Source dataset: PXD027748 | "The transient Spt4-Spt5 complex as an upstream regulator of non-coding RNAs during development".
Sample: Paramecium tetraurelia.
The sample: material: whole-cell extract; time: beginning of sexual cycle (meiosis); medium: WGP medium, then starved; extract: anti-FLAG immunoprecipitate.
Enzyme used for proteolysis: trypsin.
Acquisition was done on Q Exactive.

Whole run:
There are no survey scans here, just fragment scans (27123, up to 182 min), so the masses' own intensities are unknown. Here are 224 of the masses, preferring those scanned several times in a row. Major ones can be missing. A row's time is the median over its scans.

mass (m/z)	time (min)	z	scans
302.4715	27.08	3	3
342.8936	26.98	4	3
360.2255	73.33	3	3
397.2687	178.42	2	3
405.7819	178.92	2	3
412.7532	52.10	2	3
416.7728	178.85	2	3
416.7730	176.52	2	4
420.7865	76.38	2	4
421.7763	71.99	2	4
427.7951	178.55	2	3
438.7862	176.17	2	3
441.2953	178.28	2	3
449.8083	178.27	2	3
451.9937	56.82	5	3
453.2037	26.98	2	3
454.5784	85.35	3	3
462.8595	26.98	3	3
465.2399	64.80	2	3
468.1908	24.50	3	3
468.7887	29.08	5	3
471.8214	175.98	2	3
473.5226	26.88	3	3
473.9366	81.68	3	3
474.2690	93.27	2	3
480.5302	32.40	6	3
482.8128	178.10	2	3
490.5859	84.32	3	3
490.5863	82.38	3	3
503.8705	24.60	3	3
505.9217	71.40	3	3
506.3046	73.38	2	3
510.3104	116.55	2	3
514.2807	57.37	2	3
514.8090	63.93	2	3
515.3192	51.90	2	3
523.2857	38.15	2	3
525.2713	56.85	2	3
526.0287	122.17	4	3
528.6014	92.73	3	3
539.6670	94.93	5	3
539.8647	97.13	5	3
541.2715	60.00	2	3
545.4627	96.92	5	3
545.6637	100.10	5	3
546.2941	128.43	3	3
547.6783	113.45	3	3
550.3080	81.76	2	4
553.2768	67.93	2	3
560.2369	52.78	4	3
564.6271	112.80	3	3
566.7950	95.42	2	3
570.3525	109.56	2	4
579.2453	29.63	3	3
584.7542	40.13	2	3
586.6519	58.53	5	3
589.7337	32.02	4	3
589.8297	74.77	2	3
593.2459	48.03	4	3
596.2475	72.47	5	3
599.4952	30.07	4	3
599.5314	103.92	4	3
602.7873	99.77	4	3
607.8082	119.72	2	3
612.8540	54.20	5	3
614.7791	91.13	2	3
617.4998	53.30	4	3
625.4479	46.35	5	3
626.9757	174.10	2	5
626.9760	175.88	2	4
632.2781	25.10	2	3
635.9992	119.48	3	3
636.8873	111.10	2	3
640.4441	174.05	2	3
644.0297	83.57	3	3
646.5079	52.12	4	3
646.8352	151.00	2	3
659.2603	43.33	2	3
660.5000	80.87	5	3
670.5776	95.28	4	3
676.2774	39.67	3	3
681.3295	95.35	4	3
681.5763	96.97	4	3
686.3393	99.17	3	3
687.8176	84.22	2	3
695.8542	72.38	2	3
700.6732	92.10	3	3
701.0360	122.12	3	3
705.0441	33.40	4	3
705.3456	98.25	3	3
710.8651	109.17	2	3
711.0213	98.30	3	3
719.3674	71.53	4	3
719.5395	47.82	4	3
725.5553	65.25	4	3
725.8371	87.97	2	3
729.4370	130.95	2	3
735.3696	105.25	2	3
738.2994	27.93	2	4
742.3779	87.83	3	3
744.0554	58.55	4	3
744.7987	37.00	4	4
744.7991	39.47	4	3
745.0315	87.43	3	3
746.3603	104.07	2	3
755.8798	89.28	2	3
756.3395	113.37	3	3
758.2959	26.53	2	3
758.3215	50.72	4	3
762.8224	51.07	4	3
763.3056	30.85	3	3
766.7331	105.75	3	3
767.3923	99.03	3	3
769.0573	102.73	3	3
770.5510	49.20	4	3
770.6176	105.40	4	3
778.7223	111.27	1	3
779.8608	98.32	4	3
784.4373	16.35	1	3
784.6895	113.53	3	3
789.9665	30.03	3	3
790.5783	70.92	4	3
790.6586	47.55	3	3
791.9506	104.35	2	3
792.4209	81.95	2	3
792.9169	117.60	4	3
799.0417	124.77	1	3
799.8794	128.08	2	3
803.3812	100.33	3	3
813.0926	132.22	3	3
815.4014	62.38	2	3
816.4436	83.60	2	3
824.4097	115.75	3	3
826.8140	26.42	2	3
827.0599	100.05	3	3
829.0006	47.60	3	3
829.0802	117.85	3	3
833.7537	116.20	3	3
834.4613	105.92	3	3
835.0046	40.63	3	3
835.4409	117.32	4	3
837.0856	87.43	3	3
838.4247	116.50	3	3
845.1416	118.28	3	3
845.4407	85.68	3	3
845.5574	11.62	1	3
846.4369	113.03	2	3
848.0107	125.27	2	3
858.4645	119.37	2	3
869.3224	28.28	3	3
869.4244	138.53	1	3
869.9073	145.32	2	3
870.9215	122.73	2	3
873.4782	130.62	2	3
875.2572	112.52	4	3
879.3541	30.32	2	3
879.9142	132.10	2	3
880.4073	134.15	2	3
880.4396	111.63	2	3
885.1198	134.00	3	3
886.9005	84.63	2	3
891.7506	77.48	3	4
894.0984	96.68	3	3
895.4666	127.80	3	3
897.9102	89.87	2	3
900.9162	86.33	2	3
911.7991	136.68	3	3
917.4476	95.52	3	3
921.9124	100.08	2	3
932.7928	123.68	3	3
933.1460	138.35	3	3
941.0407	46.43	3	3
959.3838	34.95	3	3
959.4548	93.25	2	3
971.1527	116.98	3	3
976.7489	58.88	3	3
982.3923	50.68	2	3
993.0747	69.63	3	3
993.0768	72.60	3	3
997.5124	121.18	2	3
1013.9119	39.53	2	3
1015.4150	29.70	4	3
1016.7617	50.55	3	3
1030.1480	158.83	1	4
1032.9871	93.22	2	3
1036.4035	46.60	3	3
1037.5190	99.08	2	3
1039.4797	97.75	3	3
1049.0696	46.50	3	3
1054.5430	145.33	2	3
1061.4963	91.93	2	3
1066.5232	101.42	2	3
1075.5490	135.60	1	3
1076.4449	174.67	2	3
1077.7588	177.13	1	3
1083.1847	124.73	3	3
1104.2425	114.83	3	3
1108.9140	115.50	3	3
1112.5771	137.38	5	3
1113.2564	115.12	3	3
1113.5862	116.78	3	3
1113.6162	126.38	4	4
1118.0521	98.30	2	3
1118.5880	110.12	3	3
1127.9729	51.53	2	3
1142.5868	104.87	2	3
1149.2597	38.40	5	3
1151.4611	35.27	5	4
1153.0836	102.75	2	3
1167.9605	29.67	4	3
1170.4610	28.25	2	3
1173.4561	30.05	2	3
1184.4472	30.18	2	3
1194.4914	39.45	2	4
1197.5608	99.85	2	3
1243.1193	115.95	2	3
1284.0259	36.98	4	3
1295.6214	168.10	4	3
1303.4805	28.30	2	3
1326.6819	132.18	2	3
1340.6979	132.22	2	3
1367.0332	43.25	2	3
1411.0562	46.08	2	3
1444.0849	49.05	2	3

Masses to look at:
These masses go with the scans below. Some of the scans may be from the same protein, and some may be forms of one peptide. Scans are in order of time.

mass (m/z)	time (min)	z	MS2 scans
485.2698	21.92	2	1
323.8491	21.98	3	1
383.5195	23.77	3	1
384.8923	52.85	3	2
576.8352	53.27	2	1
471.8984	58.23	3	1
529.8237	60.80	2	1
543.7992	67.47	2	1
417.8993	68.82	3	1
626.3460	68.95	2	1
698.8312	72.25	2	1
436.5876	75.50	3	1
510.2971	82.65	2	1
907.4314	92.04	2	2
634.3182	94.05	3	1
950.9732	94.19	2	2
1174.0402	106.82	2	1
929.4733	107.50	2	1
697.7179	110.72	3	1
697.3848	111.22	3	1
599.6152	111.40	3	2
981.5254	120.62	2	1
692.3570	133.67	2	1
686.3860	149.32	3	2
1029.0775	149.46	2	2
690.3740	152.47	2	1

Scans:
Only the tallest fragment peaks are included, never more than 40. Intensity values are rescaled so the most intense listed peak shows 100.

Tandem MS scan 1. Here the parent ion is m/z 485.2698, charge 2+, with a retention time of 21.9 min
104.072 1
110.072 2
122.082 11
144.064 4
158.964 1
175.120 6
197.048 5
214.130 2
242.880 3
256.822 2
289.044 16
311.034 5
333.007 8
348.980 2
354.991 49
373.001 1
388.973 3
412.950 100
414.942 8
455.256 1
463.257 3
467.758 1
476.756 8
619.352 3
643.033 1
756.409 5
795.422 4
Ranked matches: {"GRHTGTGKR": "fairly confident, 90%"}
From: Ribosomal protein L19 (GSPATT00012949001, A0D347)
Fragment ions: prec-NH3++ 476.756 | y1 175.120 | y7 756.409 | b8 795.422 | y6 619.352 | immonium H 110.072 | b2 214.130

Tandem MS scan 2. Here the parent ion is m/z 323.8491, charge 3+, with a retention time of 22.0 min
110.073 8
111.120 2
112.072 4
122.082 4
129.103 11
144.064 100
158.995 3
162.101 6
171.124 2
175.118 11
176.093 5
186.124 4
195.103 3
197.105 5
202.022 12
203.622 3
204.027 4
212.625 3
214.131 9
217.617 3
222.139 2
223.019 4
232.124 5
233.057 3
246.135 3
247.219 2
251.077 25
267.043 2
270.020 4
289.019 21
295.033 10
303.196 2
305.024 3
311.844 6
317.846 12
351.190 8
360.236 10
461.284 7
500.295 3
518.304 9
Ranked matches: {"GRHTGTGKR": "confident, 99%"}
From: Ribosomal protein L19 (GSPATT00012949001, A0D347)
Fragment ions: prec-H2O+++ 317.846 | y1 175.118 | y3 360.236 | y5 518.304 | b2 214.131 | b3 351.190 | immonium H 110.073 | y4 461.284 | b2-NH3 197.105 | b4-H2O++ 217.617 | y5-H2O 500.295 | y4-H2O++ 222.139

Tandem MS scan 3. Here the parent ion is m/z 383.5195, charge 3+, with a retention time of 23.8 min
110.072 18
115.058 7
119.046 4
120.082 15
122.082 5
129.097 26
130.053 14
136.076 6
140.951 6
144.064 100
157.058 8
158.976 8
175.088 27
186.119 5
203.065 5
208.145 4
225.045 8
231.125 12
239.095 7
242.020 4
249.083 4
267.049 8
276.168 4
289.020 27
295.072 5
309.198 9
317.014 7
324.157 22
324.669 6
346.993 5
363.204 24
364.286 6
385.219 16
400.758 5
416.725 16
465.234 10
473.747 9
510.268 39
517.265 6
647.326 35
Ranked matches: {"DSNGKHFSTR": "confident, 99%"}
From: Uncharacterized protein (GSPATT00017030001, A0DHZ2)
Fragment ions: y4 510.268 | y5 647.326 | y3 363.204 | immonium H 110.072 | y7++ 416.725 | immonium F 120.082 | y8-NH3++ 465.234 | y8++ 473.747 | y9++ 517.265 | b2 203.065 | y2 276.168

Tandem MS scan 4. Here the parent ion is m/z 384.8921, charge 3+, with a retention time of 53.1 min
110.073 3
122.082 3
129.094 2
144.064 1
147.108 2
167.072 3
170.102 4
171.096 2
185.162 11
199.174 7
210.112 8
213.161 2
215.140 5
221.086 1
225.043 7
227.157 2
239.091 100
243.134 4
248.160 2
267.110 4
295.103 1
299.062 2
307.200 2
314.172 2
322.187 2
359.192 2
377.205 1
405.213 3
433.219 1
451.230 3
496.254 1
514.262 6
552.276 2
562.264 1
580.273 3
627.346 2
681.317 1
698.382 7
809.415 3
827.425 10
Ranked matches: {"VLIEAIHETK": "confident, 99%"}
From: Ribosomal protein L19 (GSPATT00012949001, A0D347)
Fragment ions: y7 827.425 | y6 698.382 | y4 514.262 | internal EAIH 451.230 | immonium H 110.073 | y7-H2O 809.415 | y7-H2O++ 405.213 | b2 213.161 | y5 627.346 | y3-H2O 359.192 | internal IEA 314.172 | internal AIH 322.187 | y2 248.160 | y3 377.205 | y4-H2O 496.254

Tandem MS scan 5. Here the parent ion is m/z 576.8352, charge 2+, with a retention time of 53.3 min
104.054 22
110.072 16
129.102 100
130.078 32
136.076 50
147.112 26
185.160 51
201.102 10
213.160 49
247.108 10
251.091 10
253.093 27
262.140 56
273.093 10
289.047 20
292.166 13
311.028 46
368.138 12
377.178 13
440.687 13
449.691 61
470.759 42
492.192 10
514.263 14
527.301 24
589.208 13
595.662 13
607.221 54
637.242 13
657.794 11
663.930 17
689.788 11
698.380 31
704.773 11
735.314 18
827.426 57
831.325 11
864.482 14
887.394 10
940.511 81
Same neutral mass as scan 4, in a different charge state and at about the same time. The peaks in common include scan 4's b2, y4, y6 and y7.
Ranked matches: {"VLIEAIHETK": "confident, 99%"}
From: Ribosomal protein L19 (GSPATT00012949001, A0D347)
Fragment ions: y1-H2O 129.102 | y8 940.511 | y7 827.426 | b2 213.160 | y8++ 470.759 | y6 698.380 | y1 147.112 | y9++ 527.301 | immonium H 110.072 | y4 514.263

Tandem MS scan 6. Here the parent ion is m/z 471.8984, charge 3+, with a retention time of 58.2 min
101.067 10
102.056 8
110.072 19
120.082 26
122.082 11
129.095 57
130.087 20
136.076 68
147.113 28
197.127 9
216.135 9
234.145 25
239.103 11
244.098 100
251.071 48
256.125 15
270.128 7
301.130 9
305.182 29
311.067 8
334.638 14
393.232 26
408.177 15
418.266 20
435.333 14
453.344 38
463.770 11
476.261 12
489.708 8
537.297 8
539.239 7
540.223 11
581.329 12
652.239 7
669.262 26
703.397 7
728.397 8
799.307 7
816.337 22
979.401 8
Ranked matches: {"QQYHEFYLASK": "confident, 99%"}
From: Ribosomal protein L19 (GSPATT00012949001, A0D347)
Fragment ions: immonium Y 136.076 | y3 305.182 | y1 147.113 | b5-NH3 669.262 | immonium F 120.082 | y2 234.145 | b6-NH3 816.337 | y4 418.266 | y1-NH3 130.087 | immonium H 110.072 | b6-H2O++ 408.177 | y5 581.329 | b4-NH3 540.223 | y2-H2O 216.135 | internal YH 301.130 | immonium E 102.056 | b7-NH3 979.401 | y6 728.397 | b7-H2O++ 489.708 | b4-H2O 539.239

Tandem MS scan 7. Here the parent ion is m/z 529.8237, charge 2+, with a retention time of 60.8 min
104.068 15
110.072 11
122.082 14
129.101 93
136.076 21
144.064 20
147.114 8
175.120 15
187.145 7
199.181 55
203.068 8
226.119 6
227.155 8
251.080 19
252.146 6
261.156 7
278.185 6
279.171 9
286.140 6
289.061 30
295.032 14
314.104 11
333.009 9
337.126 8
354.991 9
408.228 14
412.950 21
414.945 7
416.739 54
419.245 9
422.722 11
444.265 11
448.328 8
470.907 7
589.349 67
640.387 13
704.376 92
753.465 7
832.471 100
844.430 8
Ranked matches: {"LIKDGLIMR": "fairly confident, 85%"}
From: Ribosomal protein L19 (GSPATT00012949001, A0D347)
Fragment ions: y7 832.471 | y6 704.376 | y5 589.349 | a2 199.181 | y7++ 416.739 | y1 175.120 | y7-NH3++ 408.228 | y3 419.245 | internal DGL 286.140

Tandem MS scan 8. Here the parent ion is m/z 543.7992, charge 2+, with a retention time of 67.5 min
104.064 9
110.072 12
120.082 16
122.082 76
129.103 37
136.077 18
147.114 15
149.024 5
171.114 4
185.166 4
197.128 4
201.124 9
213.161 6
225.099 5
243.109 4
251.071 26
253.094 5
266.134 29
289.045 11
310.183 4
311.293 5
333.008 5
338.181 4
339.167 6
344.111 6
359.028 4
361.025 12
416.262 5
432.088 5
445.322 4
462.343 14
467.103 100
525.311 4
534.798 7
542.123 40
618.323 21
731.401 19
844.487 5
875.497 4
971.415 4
Ranked matches: {"QNIISDLQR": "fairly confident, 85%"}
From: Uncharacterized protein (GSPATT00033026001, A0BXA6)
Fragment ions: y5 618.323 | y6 731.401 | prec-H2O++ 534.798 | b3-NH3 339.167 | y3 416.262 | y7 844.487 | b2-H2O 225.099 | b3-H2O 338.181 | b2 243.109

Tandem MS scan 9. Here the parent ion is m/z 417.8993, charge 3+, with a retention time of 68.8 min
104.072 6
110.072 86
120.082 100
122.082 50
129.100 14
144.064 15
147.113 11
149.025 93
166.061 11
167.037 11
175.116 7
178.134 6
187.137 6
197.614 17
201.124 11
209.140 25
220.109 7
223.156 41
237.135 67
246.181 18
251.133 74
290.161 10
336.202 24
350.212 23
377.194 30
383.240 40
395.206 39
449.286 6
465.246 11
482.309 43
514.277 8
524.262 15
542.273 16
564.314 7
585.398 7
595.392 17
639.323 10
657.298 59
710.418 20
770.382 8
Ranked matches: {"HLGSFDIVHVK": "confident, 99%"}
From: Uncharacterized protein (GSPATT00017030001, A0DHZ2)
Fragment ions: immonium F 120.082 | immonium H 110.072 | internal VH 237.135 | b6 657.298 | y4 482.309 | a2 223.156 | y3 383.240 | b4 395.206 | b4-H2O 377.194 | internal VH-CO 209.140 | internal VHV 336.202 | y6 710.418 | y2 246.181 | y5 595.392 | b5 542.273 | b5-H2O 524.262 | internal DIVH 465.246 | y1 147.113 | b3-H2O 290.161 | a5 514.277 | b7 770.382 | internal IVHV 449.286

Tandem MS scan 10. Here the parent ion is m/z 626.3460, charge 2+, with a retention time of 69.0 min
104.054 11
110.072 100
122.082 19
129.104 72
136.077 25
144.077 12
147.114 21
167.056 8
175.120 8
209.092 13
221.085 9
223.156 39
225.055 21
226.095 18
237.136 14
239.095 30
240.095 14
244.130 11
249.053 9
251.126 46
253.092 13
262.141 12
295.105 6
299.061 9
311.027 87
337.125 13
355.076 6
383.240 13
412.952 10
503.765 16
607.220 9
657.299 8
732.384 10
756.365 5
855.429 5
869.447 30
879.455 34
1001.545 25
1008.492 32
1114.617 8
Same neutral mass as scan 9, at another charge and at about the same time. Recurring here: that scan's b6, y1 and y3.
Ranked matches: {"HLGSFDIVHVK": "confident, 99%"}
From: Uncharacterized protein (GSPATT00017030001, A0DHZ2)
Fragment ions: immonium H 110.072 | y1-H2O 129.104 | a2 223.156 | b8 869.447 | y9 1001.545 | y1 147.114 | b9++ 503.765 | y3 383.240 | y10 1114.617 | b6 657.299

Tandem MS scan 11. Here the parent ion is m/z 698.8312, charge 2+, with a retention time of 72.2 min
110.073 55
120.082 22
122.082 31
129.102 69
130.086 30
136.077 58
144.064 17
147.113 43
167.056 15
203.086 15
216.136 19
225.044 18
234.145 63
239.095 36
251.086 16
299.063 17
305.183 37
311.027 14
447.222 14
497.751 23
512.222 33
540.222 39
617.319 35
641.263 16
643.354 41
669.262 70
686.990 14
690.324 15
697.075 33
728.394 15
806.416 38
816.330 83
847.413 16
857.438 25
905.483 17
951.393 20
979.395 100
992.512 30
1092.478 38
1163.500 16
Compared with scan 6, this peptide measures about 17.03 Da lighter. Recurring here: that scan's y1, y2, y3 and y6.
Ranked matches: {"(-17.03)-QQYHEFYLASK": "confident, 99%"}
From: Ribosomal protein L19 (GSPATT00012949001, A0D347)
Fragment ions: b7 979.395 | b6 816.330 | b5 669.262 | y1-H2O 129.102 | y2 234.145 | immonium Y 136.077 | immonium H 110.073 | y1 147.113 | b4 540.222 | b8 1092.478 | y3 305.183 | a4 512.222 | y1-NH3 130.086 | y7 857.438 | y8++ 497.751 | immonium F 120.082 | a7 951.393 | y2-H2O 216.136 | a5 641.263 | b9 1163.500 | prec-NH3++ 690.324 | y6 728.394

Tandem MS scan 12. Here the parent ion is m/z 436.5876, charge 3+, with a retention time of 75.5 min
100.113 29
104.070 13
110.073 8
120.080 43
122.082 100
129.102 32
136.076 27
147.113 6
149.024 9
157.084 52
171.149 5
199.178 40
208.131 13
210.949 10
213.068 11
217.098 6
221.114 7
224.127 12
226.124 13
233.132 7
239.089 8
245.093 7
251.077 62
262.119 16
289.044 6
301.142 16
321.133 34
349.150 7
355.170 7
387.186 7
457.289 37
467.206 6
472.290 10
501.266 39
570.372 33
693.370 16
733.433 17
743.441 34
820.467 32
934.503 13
Ranked matches: {"LIFNSYIGRPK": "confident, 99%"}
From: Actin5-1 (Actin-related protein 1-1) (act5-1(arp1-1), Q3M0X7)
Fragment ions: immonium F 120.080 | a2 199.178 | y4 457.289 | y5 570.372 | y7 820.467 | y1-H2O 129.102 | immonium Y 136.076 | y6 733.433 | y8 934.503 | internal FNS 349.150 | y1 147.113

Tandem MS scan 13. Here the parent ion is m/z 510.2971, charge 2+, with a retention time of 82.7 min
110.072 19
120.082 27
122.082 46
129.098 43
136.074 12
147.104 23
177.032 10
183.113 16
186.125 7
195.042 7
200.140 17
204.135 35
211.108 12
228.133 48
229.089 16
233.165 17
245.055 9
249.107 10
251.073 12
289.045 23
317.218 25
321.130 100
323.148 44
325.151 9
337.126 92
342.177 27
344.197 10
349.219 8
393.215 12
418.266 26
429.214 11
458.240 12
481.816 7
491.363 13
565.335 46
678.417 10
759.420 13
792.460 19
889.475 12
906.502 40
Ranked matches: {"INNIFTIGK": "confident, 99%"}
From: Uncharacterized protein (GSPATT00017030001, A0DHZ2)
Fragment ions: b2 228.133 | y5 565.335 | y8 906.502 | y2 204.135 | immonium F 120.082 | b3 342.177 | y4 418.266 | y3 317.218 | y7 792.460 | a2 200.140 | y8-NH3 889.475 | b2-NH3 211.108 | y6 678.417 | b3-NH3 325.151 | y2-H2O 186.125

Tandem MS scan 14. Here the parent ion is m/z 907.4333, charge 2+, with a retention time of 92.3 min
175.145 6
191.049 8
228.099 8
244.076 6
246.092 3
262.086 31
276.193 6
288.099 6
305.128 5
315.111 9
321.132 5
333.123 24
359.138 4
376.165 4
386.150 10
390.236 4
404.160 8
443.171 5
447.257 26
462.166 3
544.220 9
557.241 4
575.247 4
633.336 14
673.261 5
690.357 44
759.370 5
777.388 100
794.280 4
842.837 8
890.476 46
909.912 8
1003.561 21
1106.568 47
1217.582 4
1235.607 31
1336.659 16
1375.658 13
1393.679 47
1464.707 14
Ranked matches: no reliable match

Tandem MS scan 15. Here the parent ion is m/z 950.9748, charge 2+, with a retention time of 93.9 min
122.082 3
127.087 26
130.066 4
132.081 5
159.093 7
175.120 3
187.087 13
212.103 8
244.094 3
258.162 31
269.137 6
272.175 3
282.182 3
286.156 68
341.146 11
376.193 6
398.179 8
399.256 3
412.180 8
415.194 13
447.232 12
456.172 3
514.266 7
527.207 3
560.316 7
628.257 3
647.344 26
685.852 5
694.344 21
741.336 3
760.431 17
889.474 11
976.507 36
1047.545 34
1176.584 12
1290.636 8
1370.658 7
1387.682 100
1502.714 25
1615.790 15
Ranked matches: {"VWLDPNEASEISLANSR": "confident, 99%"}
From: Ribosomal protein L19 (GSPATT00012949001, A0D347)
Fragment ions: y13 1387.682 | b2 286.156 | y9 976.507 | y10 1047.545 | a2 258.162 | y6 647.344 | y14 1502.714 | y13++ 694.344 | y7 760.431 | y15 1615.790 | y4 447.232 | y11 1176.584 | y8 889.474 | internal PNE 341.146 | internal PN 212.103 | y12 1290.636 | internal PNEA 412.180 | y13-NH3 1370.658 | y5 560.316 | immonium W 159.093 | b4 514.266 | y3 376.193 | internal PNEASE 628.257 | internal DPNE 456.172 | internal NE 244.094 | y1 175.120

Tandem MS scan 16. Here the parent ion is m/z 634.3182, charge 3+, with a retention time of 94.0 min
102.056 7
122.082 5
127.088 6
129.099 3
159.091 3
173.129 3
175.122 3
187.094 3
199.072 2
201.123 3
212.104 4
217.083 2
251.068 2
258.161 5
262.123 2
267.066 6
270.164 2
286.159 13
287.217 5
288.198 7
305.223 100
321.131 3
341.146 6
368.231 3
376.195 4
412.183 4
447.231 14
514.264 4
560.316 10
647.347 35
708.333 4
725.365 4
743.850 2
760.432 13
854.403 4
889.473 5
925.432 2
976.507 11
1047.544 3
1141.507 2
The same neutral mass as scan 15, at another charge and at about the same time. Shared peaks include scan 15's y3, y4, y5, y6, y7, y8, y9 and y10.
Ranked matches: {"VWLDPNEASEISLANSR": "confident, 99%"}
From: Ribosomal protein L19 (GSPATT00012949001, A0D347)
Fragment ions: y6 647.347 | y4 447.231 | y7 760.432 | b2 286.159 | y9 976.507 | y5 560.316 | immonium E 102.056 | internal PNE 341.146 | a2 258.161 | y8 889.473 | y3 376.195 | b7 854.403 | internal PNEA 412.183 | b4 514.264 | internal PN 212.104 | b6-NH3 708.333 | b6 725.365 | y10 1047.544 | y1 175.122 | internal IS-CO 173.129 | immonium W 159.091 | internal IS 201.123 | b10 1141.507 | internal SE 217.083 | b8 925.432 | internal SE-H2O 199.072

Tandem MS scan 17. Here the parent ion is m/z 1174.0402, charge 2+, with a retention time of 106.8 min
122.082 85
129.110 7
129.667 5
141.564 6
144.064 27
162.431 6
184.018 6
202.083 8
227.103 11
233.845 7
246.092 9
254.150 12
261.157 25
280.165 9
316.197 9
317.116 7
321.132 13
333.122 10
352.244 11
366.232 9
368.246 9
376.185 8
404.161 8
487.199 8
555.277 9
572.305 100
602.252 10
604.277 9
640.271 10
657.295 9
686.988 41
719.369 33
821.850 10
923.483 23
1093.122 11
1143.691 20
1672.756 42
Ranked matches: {"ATVSNMAPEYGATMGFFPVDNK": "fairly confident, 90%"}
From: Aconitate hydratase (GSPATT00014300001, A0D8I7)
Fragment ions: y5 572.305 | y15 1672.756 | y6 719.369 | y2 261.157 | b3-H2O 254.150 | internal SNM 333.122 | b7-H2O 657.295 | y5-NH3 555.277 | b6 604.277 | internal SNMA 404.161 | y3 376.185

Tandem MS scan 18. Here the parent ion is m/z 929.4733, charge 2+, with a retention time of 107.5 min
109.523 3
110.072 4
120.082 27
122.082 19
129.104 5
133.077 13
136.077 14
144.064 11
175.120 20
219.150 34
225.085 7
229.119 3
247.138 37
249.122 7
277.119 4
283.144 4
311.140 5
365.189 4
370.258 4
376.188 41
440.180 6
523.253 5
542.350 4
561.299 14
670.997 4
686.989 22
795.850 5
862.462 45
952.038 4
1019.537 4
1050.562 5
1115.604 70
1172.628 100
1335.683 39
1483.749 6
Ranked matches: {"FVEFYGPGVSTLSLADR": "fairly confident, 90%"}
From: Aconitate hydratase (GSPATT00014300001, A0D8I7)
Fragment ions: y12 1172.628 | y11 1115.604 | y8 862.462 | b3 376.188 | y13 1335.683 | a2 219.150 | immonium F 120.082 | y1 175.120 | immonium Y 136.077 | y5 561.299 | internal EF-CO 249.122 | internal EFY 440.180 | b4 523.253 | internal FY 311.140 | internal EF 277.119 | internal FY-CO 283.144 | internal VE 229.119

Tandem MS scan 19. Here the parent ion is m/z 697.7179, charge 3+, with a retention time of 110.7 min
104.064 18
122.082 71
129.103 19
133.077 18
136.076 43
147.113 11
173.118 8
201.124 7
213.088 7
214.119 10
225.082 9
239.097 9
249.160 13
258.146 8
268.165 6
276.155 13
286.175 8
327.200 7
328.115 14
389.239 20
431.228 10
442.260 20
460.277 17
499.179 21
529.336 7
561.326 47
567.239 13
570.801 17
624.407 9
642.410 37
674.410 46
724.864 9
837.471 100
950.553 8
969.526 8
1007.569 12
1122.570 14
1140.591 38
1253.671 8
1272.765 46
Ranked matches: {"KSLISLPDDNGLYLTALEK with an M+1 precursor": "confident, 99%"}
From: Uncharacterized protein (GSPATT00017030001, A0DHZ2)
Fragment ions: y7 837.471 | y5 561.326 | y6 674.410 | immonium Y 136.076 | b11 1140.591 | b6 642.410 | internal PDDNG 499.179 | y3 389.239 | y4-H2O 442.260 | y1-H2O 129.103 | b11++ 570.801 | y4 460.277 | b11-H2O 1122.570 | internal PDD 328.115 | y2 276.155 | y9 1007.569 | y1 147.113 | y13++ 724.864 | b6-H2O 624.407 | y8 950.553 | y2-H2O 258.146 | b12 1253.671 | b9 969.526 | internal LTA 286.175 | internal SL 201.124 | internal PD 213.088 | b5 529.336 | internal LTA-H2O 268.165

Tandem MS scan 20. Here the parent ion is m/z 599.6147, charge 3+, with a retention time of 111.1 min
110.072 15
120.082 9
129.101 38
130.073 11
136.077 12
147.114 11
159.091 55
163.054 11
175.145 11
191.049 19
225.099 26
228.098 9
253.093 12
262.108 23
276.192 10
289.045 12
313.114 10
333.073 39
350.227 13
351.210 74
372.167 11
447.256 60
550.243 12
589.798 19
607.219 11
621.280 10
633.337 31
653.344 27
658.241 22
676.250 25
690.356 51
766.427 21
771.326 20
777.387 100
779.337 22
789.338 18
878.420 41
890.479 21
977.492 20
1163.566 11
Ranked matches: not identified

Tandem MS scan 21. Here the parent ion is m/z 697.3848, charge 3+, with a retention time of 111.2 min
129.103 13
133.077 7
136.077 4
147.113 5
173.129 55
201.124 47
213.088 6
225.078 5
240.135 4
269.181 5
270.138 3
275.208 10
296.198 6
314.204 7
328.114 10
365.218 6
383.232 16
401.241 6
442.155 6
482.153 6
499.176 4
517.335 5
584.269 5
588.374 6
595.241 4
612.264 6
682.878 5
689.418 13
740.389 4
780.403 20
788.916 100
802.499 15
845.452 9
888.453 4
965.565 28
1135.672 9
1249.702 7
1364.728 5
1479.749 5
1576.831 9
Ranked matches: {"SLISLPDDNGLYLTALEKK": "confident, 99%"}
From: Uncharacterized protein (GSPATT00017030001, A0DHZ2)
Fragment ions: y14++ 788.916 | a2 173.129 | b2 201.124 | y8 965.565 | y14-NH3++ 780.403 | b4-H2O 383.232 | y7 802.499 | y6 689.418 | y1-H2O 129.103 | internal PDD 328.114 | y2 275.208 | y14 1576.831 | y10 1135.672 | y15++ 845.452 | b3 314.204 | y11 1249.702 | internal PDDNGL 612.264 | internal PD 213.088 | b3-H2O 296.198 | internal PDDN 442.155 | b4 401.241 | y5 588.374 | y13 1479.749 | y12 1364.728 | y1 147.113 | y12++ 682.878 | y4 517.335 | internal PDDNG 499.176 | y13++ 740.389 | immonium Y 136.077

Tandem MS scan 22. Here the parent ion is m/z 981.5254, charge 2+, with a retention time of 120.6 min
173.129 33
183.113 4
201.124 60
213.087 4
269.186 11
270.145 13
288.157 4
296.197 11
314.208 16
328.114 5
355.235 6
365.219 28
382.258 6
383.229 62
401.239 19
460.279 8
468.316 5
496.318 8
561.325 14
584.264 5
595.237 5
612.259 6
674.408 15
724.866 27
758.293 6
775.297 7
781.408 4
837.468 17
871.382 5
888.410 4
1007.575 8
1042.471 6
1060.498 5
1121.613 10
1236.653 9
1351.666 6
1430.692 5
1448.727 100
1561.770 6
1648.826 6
Relative to scan 21, the neutral mass is about 128.10 Da lighter. Recurring here: scan 21's b2, b3 and b4. Shifted by that mass: scan 21's y5 to 460.279 (y4 here), y6 to 561.325 (y5 here), y7 to 674.408 (y6 here), y8 to 837.468 (y7 here), y10 to 1007.575 (y9 here).
Ranked matches: {"SLISLPDDNGLYLTALEK": "confident, 99%"}
From: Uncharacterized protein (GSPATT00017030001, A0DHZ2)
Fragment ions: y13 1448.727 | b4-H2O 383.229 | b2 201.124 | a2 173.129 | y13++ 724.866 | b4 401.239 | y7 837.468 | b3 314.208 | y6 674.408 | y5 561.325 | b3-H2O 296.197 | y10 1121.613 | y11 1236.653 | y4 460.279 | y9 1007.575 | b5-H2O 496.318 | y12 1351.666 | internal PDDNGL 612.259 | y15 1648.826 | internal PDD 328.114 | y13-H2O 1430.692 | b2-H2O 183.113 | internal PD 213.087 | y14++ 781.408

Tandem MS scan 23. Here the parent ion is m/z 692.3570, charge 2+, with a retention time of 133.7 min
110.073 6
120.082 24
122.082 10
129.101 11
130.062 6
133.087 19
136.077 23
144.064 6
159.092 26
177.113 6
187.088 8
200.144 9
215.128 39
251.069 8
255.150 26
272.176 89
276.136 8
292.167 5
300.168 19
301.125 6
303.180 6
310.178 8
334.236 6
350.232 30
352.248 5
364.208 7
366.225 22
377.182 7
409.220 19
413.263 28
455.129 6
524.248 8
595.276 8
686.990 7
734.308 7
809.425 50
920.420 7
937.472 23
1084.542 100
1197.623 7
Ranked matches: {"WIFQTIADSFR": "confident, 99%"}
From: Uncharacterized protein (GSPATT00001339001, A0CWG9)
Fragment ions: y9 1084.542 | a2 272.176 | y7 809.425 | immonium W 159.092 | immonium F 120.082 | y8 937.472 | b2 300.168 | y3 409.220 | y5 595.276 | internal FQ 276.136 | y4 524.248 | y10 1197.623 | internal FQT 377.182

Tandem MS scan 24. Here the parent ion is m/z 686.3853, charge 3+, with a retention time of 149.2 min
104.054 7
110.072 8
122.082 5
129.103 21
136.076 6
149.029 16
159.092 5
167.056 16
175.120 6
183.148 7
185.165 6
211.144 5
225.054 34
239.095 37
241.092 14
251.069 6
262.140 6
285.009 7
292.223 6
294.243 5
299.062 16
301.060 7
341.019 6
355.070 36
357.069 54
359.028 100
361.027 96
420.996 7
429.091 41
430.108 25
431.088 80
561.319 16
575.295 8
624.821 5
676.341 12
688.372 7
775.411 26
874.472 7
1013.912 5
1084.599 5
Ranked matches: {"VILQDFTGVPLVVDLAAMR": "fairly confident, 90%"}
From: Aconitate hydratase (GSPATT00014300001, A0D8I7)
Fragment ions: y7 775.411 | y5 561.319 | y6 676.341 | b8 874.472 | immonium M 104.054 | y1 175.120 | a2 185.165 | y10 1084.599

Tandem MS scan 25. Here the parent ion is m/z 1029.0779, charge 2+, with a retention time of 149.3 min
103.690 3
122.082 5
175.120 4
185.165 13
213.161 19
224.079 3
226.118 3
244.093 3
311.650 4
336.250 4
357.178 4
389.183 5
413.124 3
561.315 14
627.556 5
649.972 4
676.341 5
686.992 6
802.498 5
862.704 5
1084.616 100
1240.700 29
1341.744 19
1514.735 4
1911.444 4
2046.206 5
Same neutral mass as scan 24, in a different charge state and at about the same time. Shared peaks include that scan's y1, y5, y6 and y10.
Ranked matches: {"VILQDFTGVPLVVDLAAMR": "fairly confident, 90%"}
From: Aconitate hydratase (GSPATT00014300001, A0D8I7)
Fragment ions: y10 1084.616 | y12 1240.700 | b2 213.161 | y13 1341.744 | y5 561.315 | a2 185.165 | y6 676.341 | y1 175.120 | internal LQD 357.178 | internal QD 244.093

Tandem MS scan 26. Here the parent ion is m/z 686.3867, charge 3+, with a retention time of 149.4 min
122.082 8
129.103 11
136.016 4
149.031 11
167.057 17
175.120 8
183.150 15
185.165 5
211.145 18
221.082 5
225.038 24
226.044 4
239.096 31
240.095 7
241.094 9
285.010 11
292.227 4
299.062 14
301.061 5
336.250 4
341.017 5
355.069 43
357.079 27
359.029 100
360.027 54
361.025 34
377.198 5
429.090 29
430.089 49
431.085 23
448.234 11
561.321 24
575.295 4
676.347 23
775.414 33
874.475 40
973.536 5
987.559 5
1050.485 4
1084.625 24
The same neutral mass as scan 25, at another charge and at about the same time. Shared peaks include that scan's y1, y5, y6 and y10.
Ranked matches: {"VILQDFTGVPLVVDLAAMR": "confident, 99%"}
From: Aconitate hydratase (GSPATT00014300001, A0D8I7)
Fragment ions: b8 874.475 | y7 775.414 | y5 561.321 | y10 1084.625 | y6 676.347 | y4 448.234 | y1 175.120 | y9 987.559 | a2 185.165 | b9 973.536 | y3 377.198

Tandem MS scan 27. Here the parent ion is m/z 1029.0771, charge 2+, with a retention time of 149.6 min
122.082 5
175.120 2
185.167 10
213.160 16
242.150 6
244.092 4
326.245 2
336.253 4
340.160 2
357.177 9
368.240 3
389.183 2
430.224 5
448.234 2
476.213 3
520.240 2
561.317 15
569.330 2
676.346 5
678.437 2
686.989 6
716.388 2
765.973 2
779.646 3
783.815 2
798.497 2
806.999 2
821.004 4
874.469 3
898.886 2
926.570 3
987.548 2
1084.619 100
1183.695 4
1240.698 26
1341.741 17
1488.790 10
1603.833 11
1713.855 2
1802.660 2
Same neutral mass as scan 26, in a different charge state and at about the same time. The peaks in common include that scan's b8, y1, y4, y5, y6, y9 and y10.
Ranked matches: {"VILQDFTGVPLVVDLAAMR": "confident, 99%"}
From: Aconitate hydratase (GSPATT00014300001, A0D8I7)
Fragment ions: y10 1084.619 | y12 1240.698 | y13 1341.741 | b2 213.160 | y5 561.317 | y15 1603.833 | a2 185.167 | internal LQD 357.177 | internal LQ 242.150 | y6 676.346 | y4-H2O 430.224 | internal QD 244.092 | b11 1183.695 | b8 874.469 | y4 448.234 | b3 326.245 | b5 569.330 | b6 716.388 | y1 175.120 | y9 987.548

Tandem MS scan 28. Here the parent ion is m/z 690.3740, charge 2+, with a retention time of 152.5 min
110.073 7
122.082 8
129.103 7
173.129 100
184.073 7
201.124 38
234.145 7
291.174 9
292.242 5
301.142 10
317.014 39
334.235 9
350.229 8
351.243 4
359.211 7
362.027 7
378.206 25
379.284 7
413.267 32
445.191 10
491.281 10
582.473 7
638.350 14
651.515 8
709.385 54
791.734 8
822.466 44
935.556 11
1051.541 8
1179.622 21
Ranked matches: {"SLEDLIAFLSGSK": "confident, 99%"}
From: Transmembrane protein (GSPATT00027040001, A0EHC5)
Fragment ions: a2 173.129 | y7 709.385 | y8 822.466 | b2 201.124 | y11 1179.622 | y6 638.350 | y9 935.556 | y5 491.281 | b4 445.191 | y1-H2O 129.103 | y2 234.145

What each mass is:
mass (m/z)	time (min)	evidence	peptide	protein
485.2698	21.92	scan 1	GRHTGTGKR	Ribosomal protein L19 (A0D347)
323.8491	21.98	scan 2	GRHTGTGKR	Ribosomal protein L19 (A0D347)
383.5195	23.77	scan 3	DSNGKHFSTR	Uncharacterized protein (A0DHZ2)
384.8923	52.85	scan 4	VLIEAIHETK	Ribosomal protein L19 (A0D347)
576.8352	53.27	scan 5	VLIEAIHETK	Ribosomal protein L19 (A0D347)
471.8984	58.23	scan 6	QQYHEFYLASK	Ribosomal protein L19 (A0D347)
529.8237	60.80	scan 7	LIKDGLIMR	Ribosomal protein L19 (A0D347)
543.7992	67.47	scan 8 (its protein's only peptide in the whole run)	QNIISDLQR	Uncharacterized protein (A0BXA6) (rests on one peptide)
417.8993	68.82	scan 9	HLGSFDIVHVK	Uncharacterized protein (A0DHZ2)
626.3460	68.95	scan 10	HLGSFDIVHVK	Uncharacterized protein (A0DHZ2)
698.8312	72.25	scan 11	(-17.03)-QQYHEFYLASK	Ribosomal protein L19 (A0D347)
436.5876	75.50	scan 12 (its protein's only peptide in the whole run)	LIFNSYIGRPK	act5-1(arp1-1) (rests on one peptide)
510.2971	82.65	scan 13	INNIFTIGK	Uncharacterized protein (A0DHZ2)
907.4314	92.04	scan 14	unknown	-
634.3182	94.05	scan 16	VWLDPNEASEISLANSR	Ribosomal protein L19 (A0D347)
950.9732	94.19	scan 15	VWLDPNEASEISLANSR	Ribosomal protein L19 (A0D347)
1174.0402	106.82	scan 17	ATVSNMAPEYGATMGFFPVDNK	Aconitate hydratase (A0D8I7)
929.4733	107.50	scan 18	FVEFYGPGVSTLSLADR	Aconitate hydratase (A0D8I7)
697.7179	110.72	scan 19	KSLISLPDDNGLYLTALEK with an M+1 precursor	Uncharacterized protein (A0DHZ2)
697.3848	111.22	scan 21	SLISLPDDNGLYLTALEKK	Uncharacterized protein (A0DHZ2)
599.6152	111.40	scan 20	unknown	-
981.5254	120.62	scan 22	SLISLPDDNGLYLTALEK	Uncharacterized protein (A0DHZ2)
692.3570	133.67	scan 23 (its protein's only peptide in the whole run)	WIFQTIADSFR	Uncharacterized protein (A0CWG9) (rests on one peptide)
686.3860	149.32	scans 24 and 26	VILQDFTGVPLVVDLAAMR	Aconitate hydratase (A0D8I7)
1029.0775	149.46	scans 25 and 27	VILQDFTGVPLVVDLAAMR	Aconitate hydratase (A0D8I7)
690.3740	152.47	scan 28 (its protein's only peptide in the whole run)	SLEDLIAFLSGSK	Transmembrane protein (A0EHC5) (rests on one peptide)

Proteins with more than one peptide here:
- Scans 1, 2, 4, 5, 6, 7, 11, 15 and 16: 5 peptides of Ribosomal protein L19 (GSPATT00012949001, A0D347). These scans cover residues 22-38, 44-52, 73-81, 118-128 and 137-146 of its 181 residues.
- Scans 3, 9, 10, 13, 19, 21 and 22: 6 peptides of Uncharacterized protein (GSPATT00017030001, A0DHZ2). These scans cover residues 753-782 and 785-804 of its 816 residues.
- Scans 17, 18, 24, 25, 26 and 27: 3 peptides of Aconitate hydratase (GSPATT00014300001, A0D8I7). These scans cover residues 82-100 and 276-314 of its 887 residues.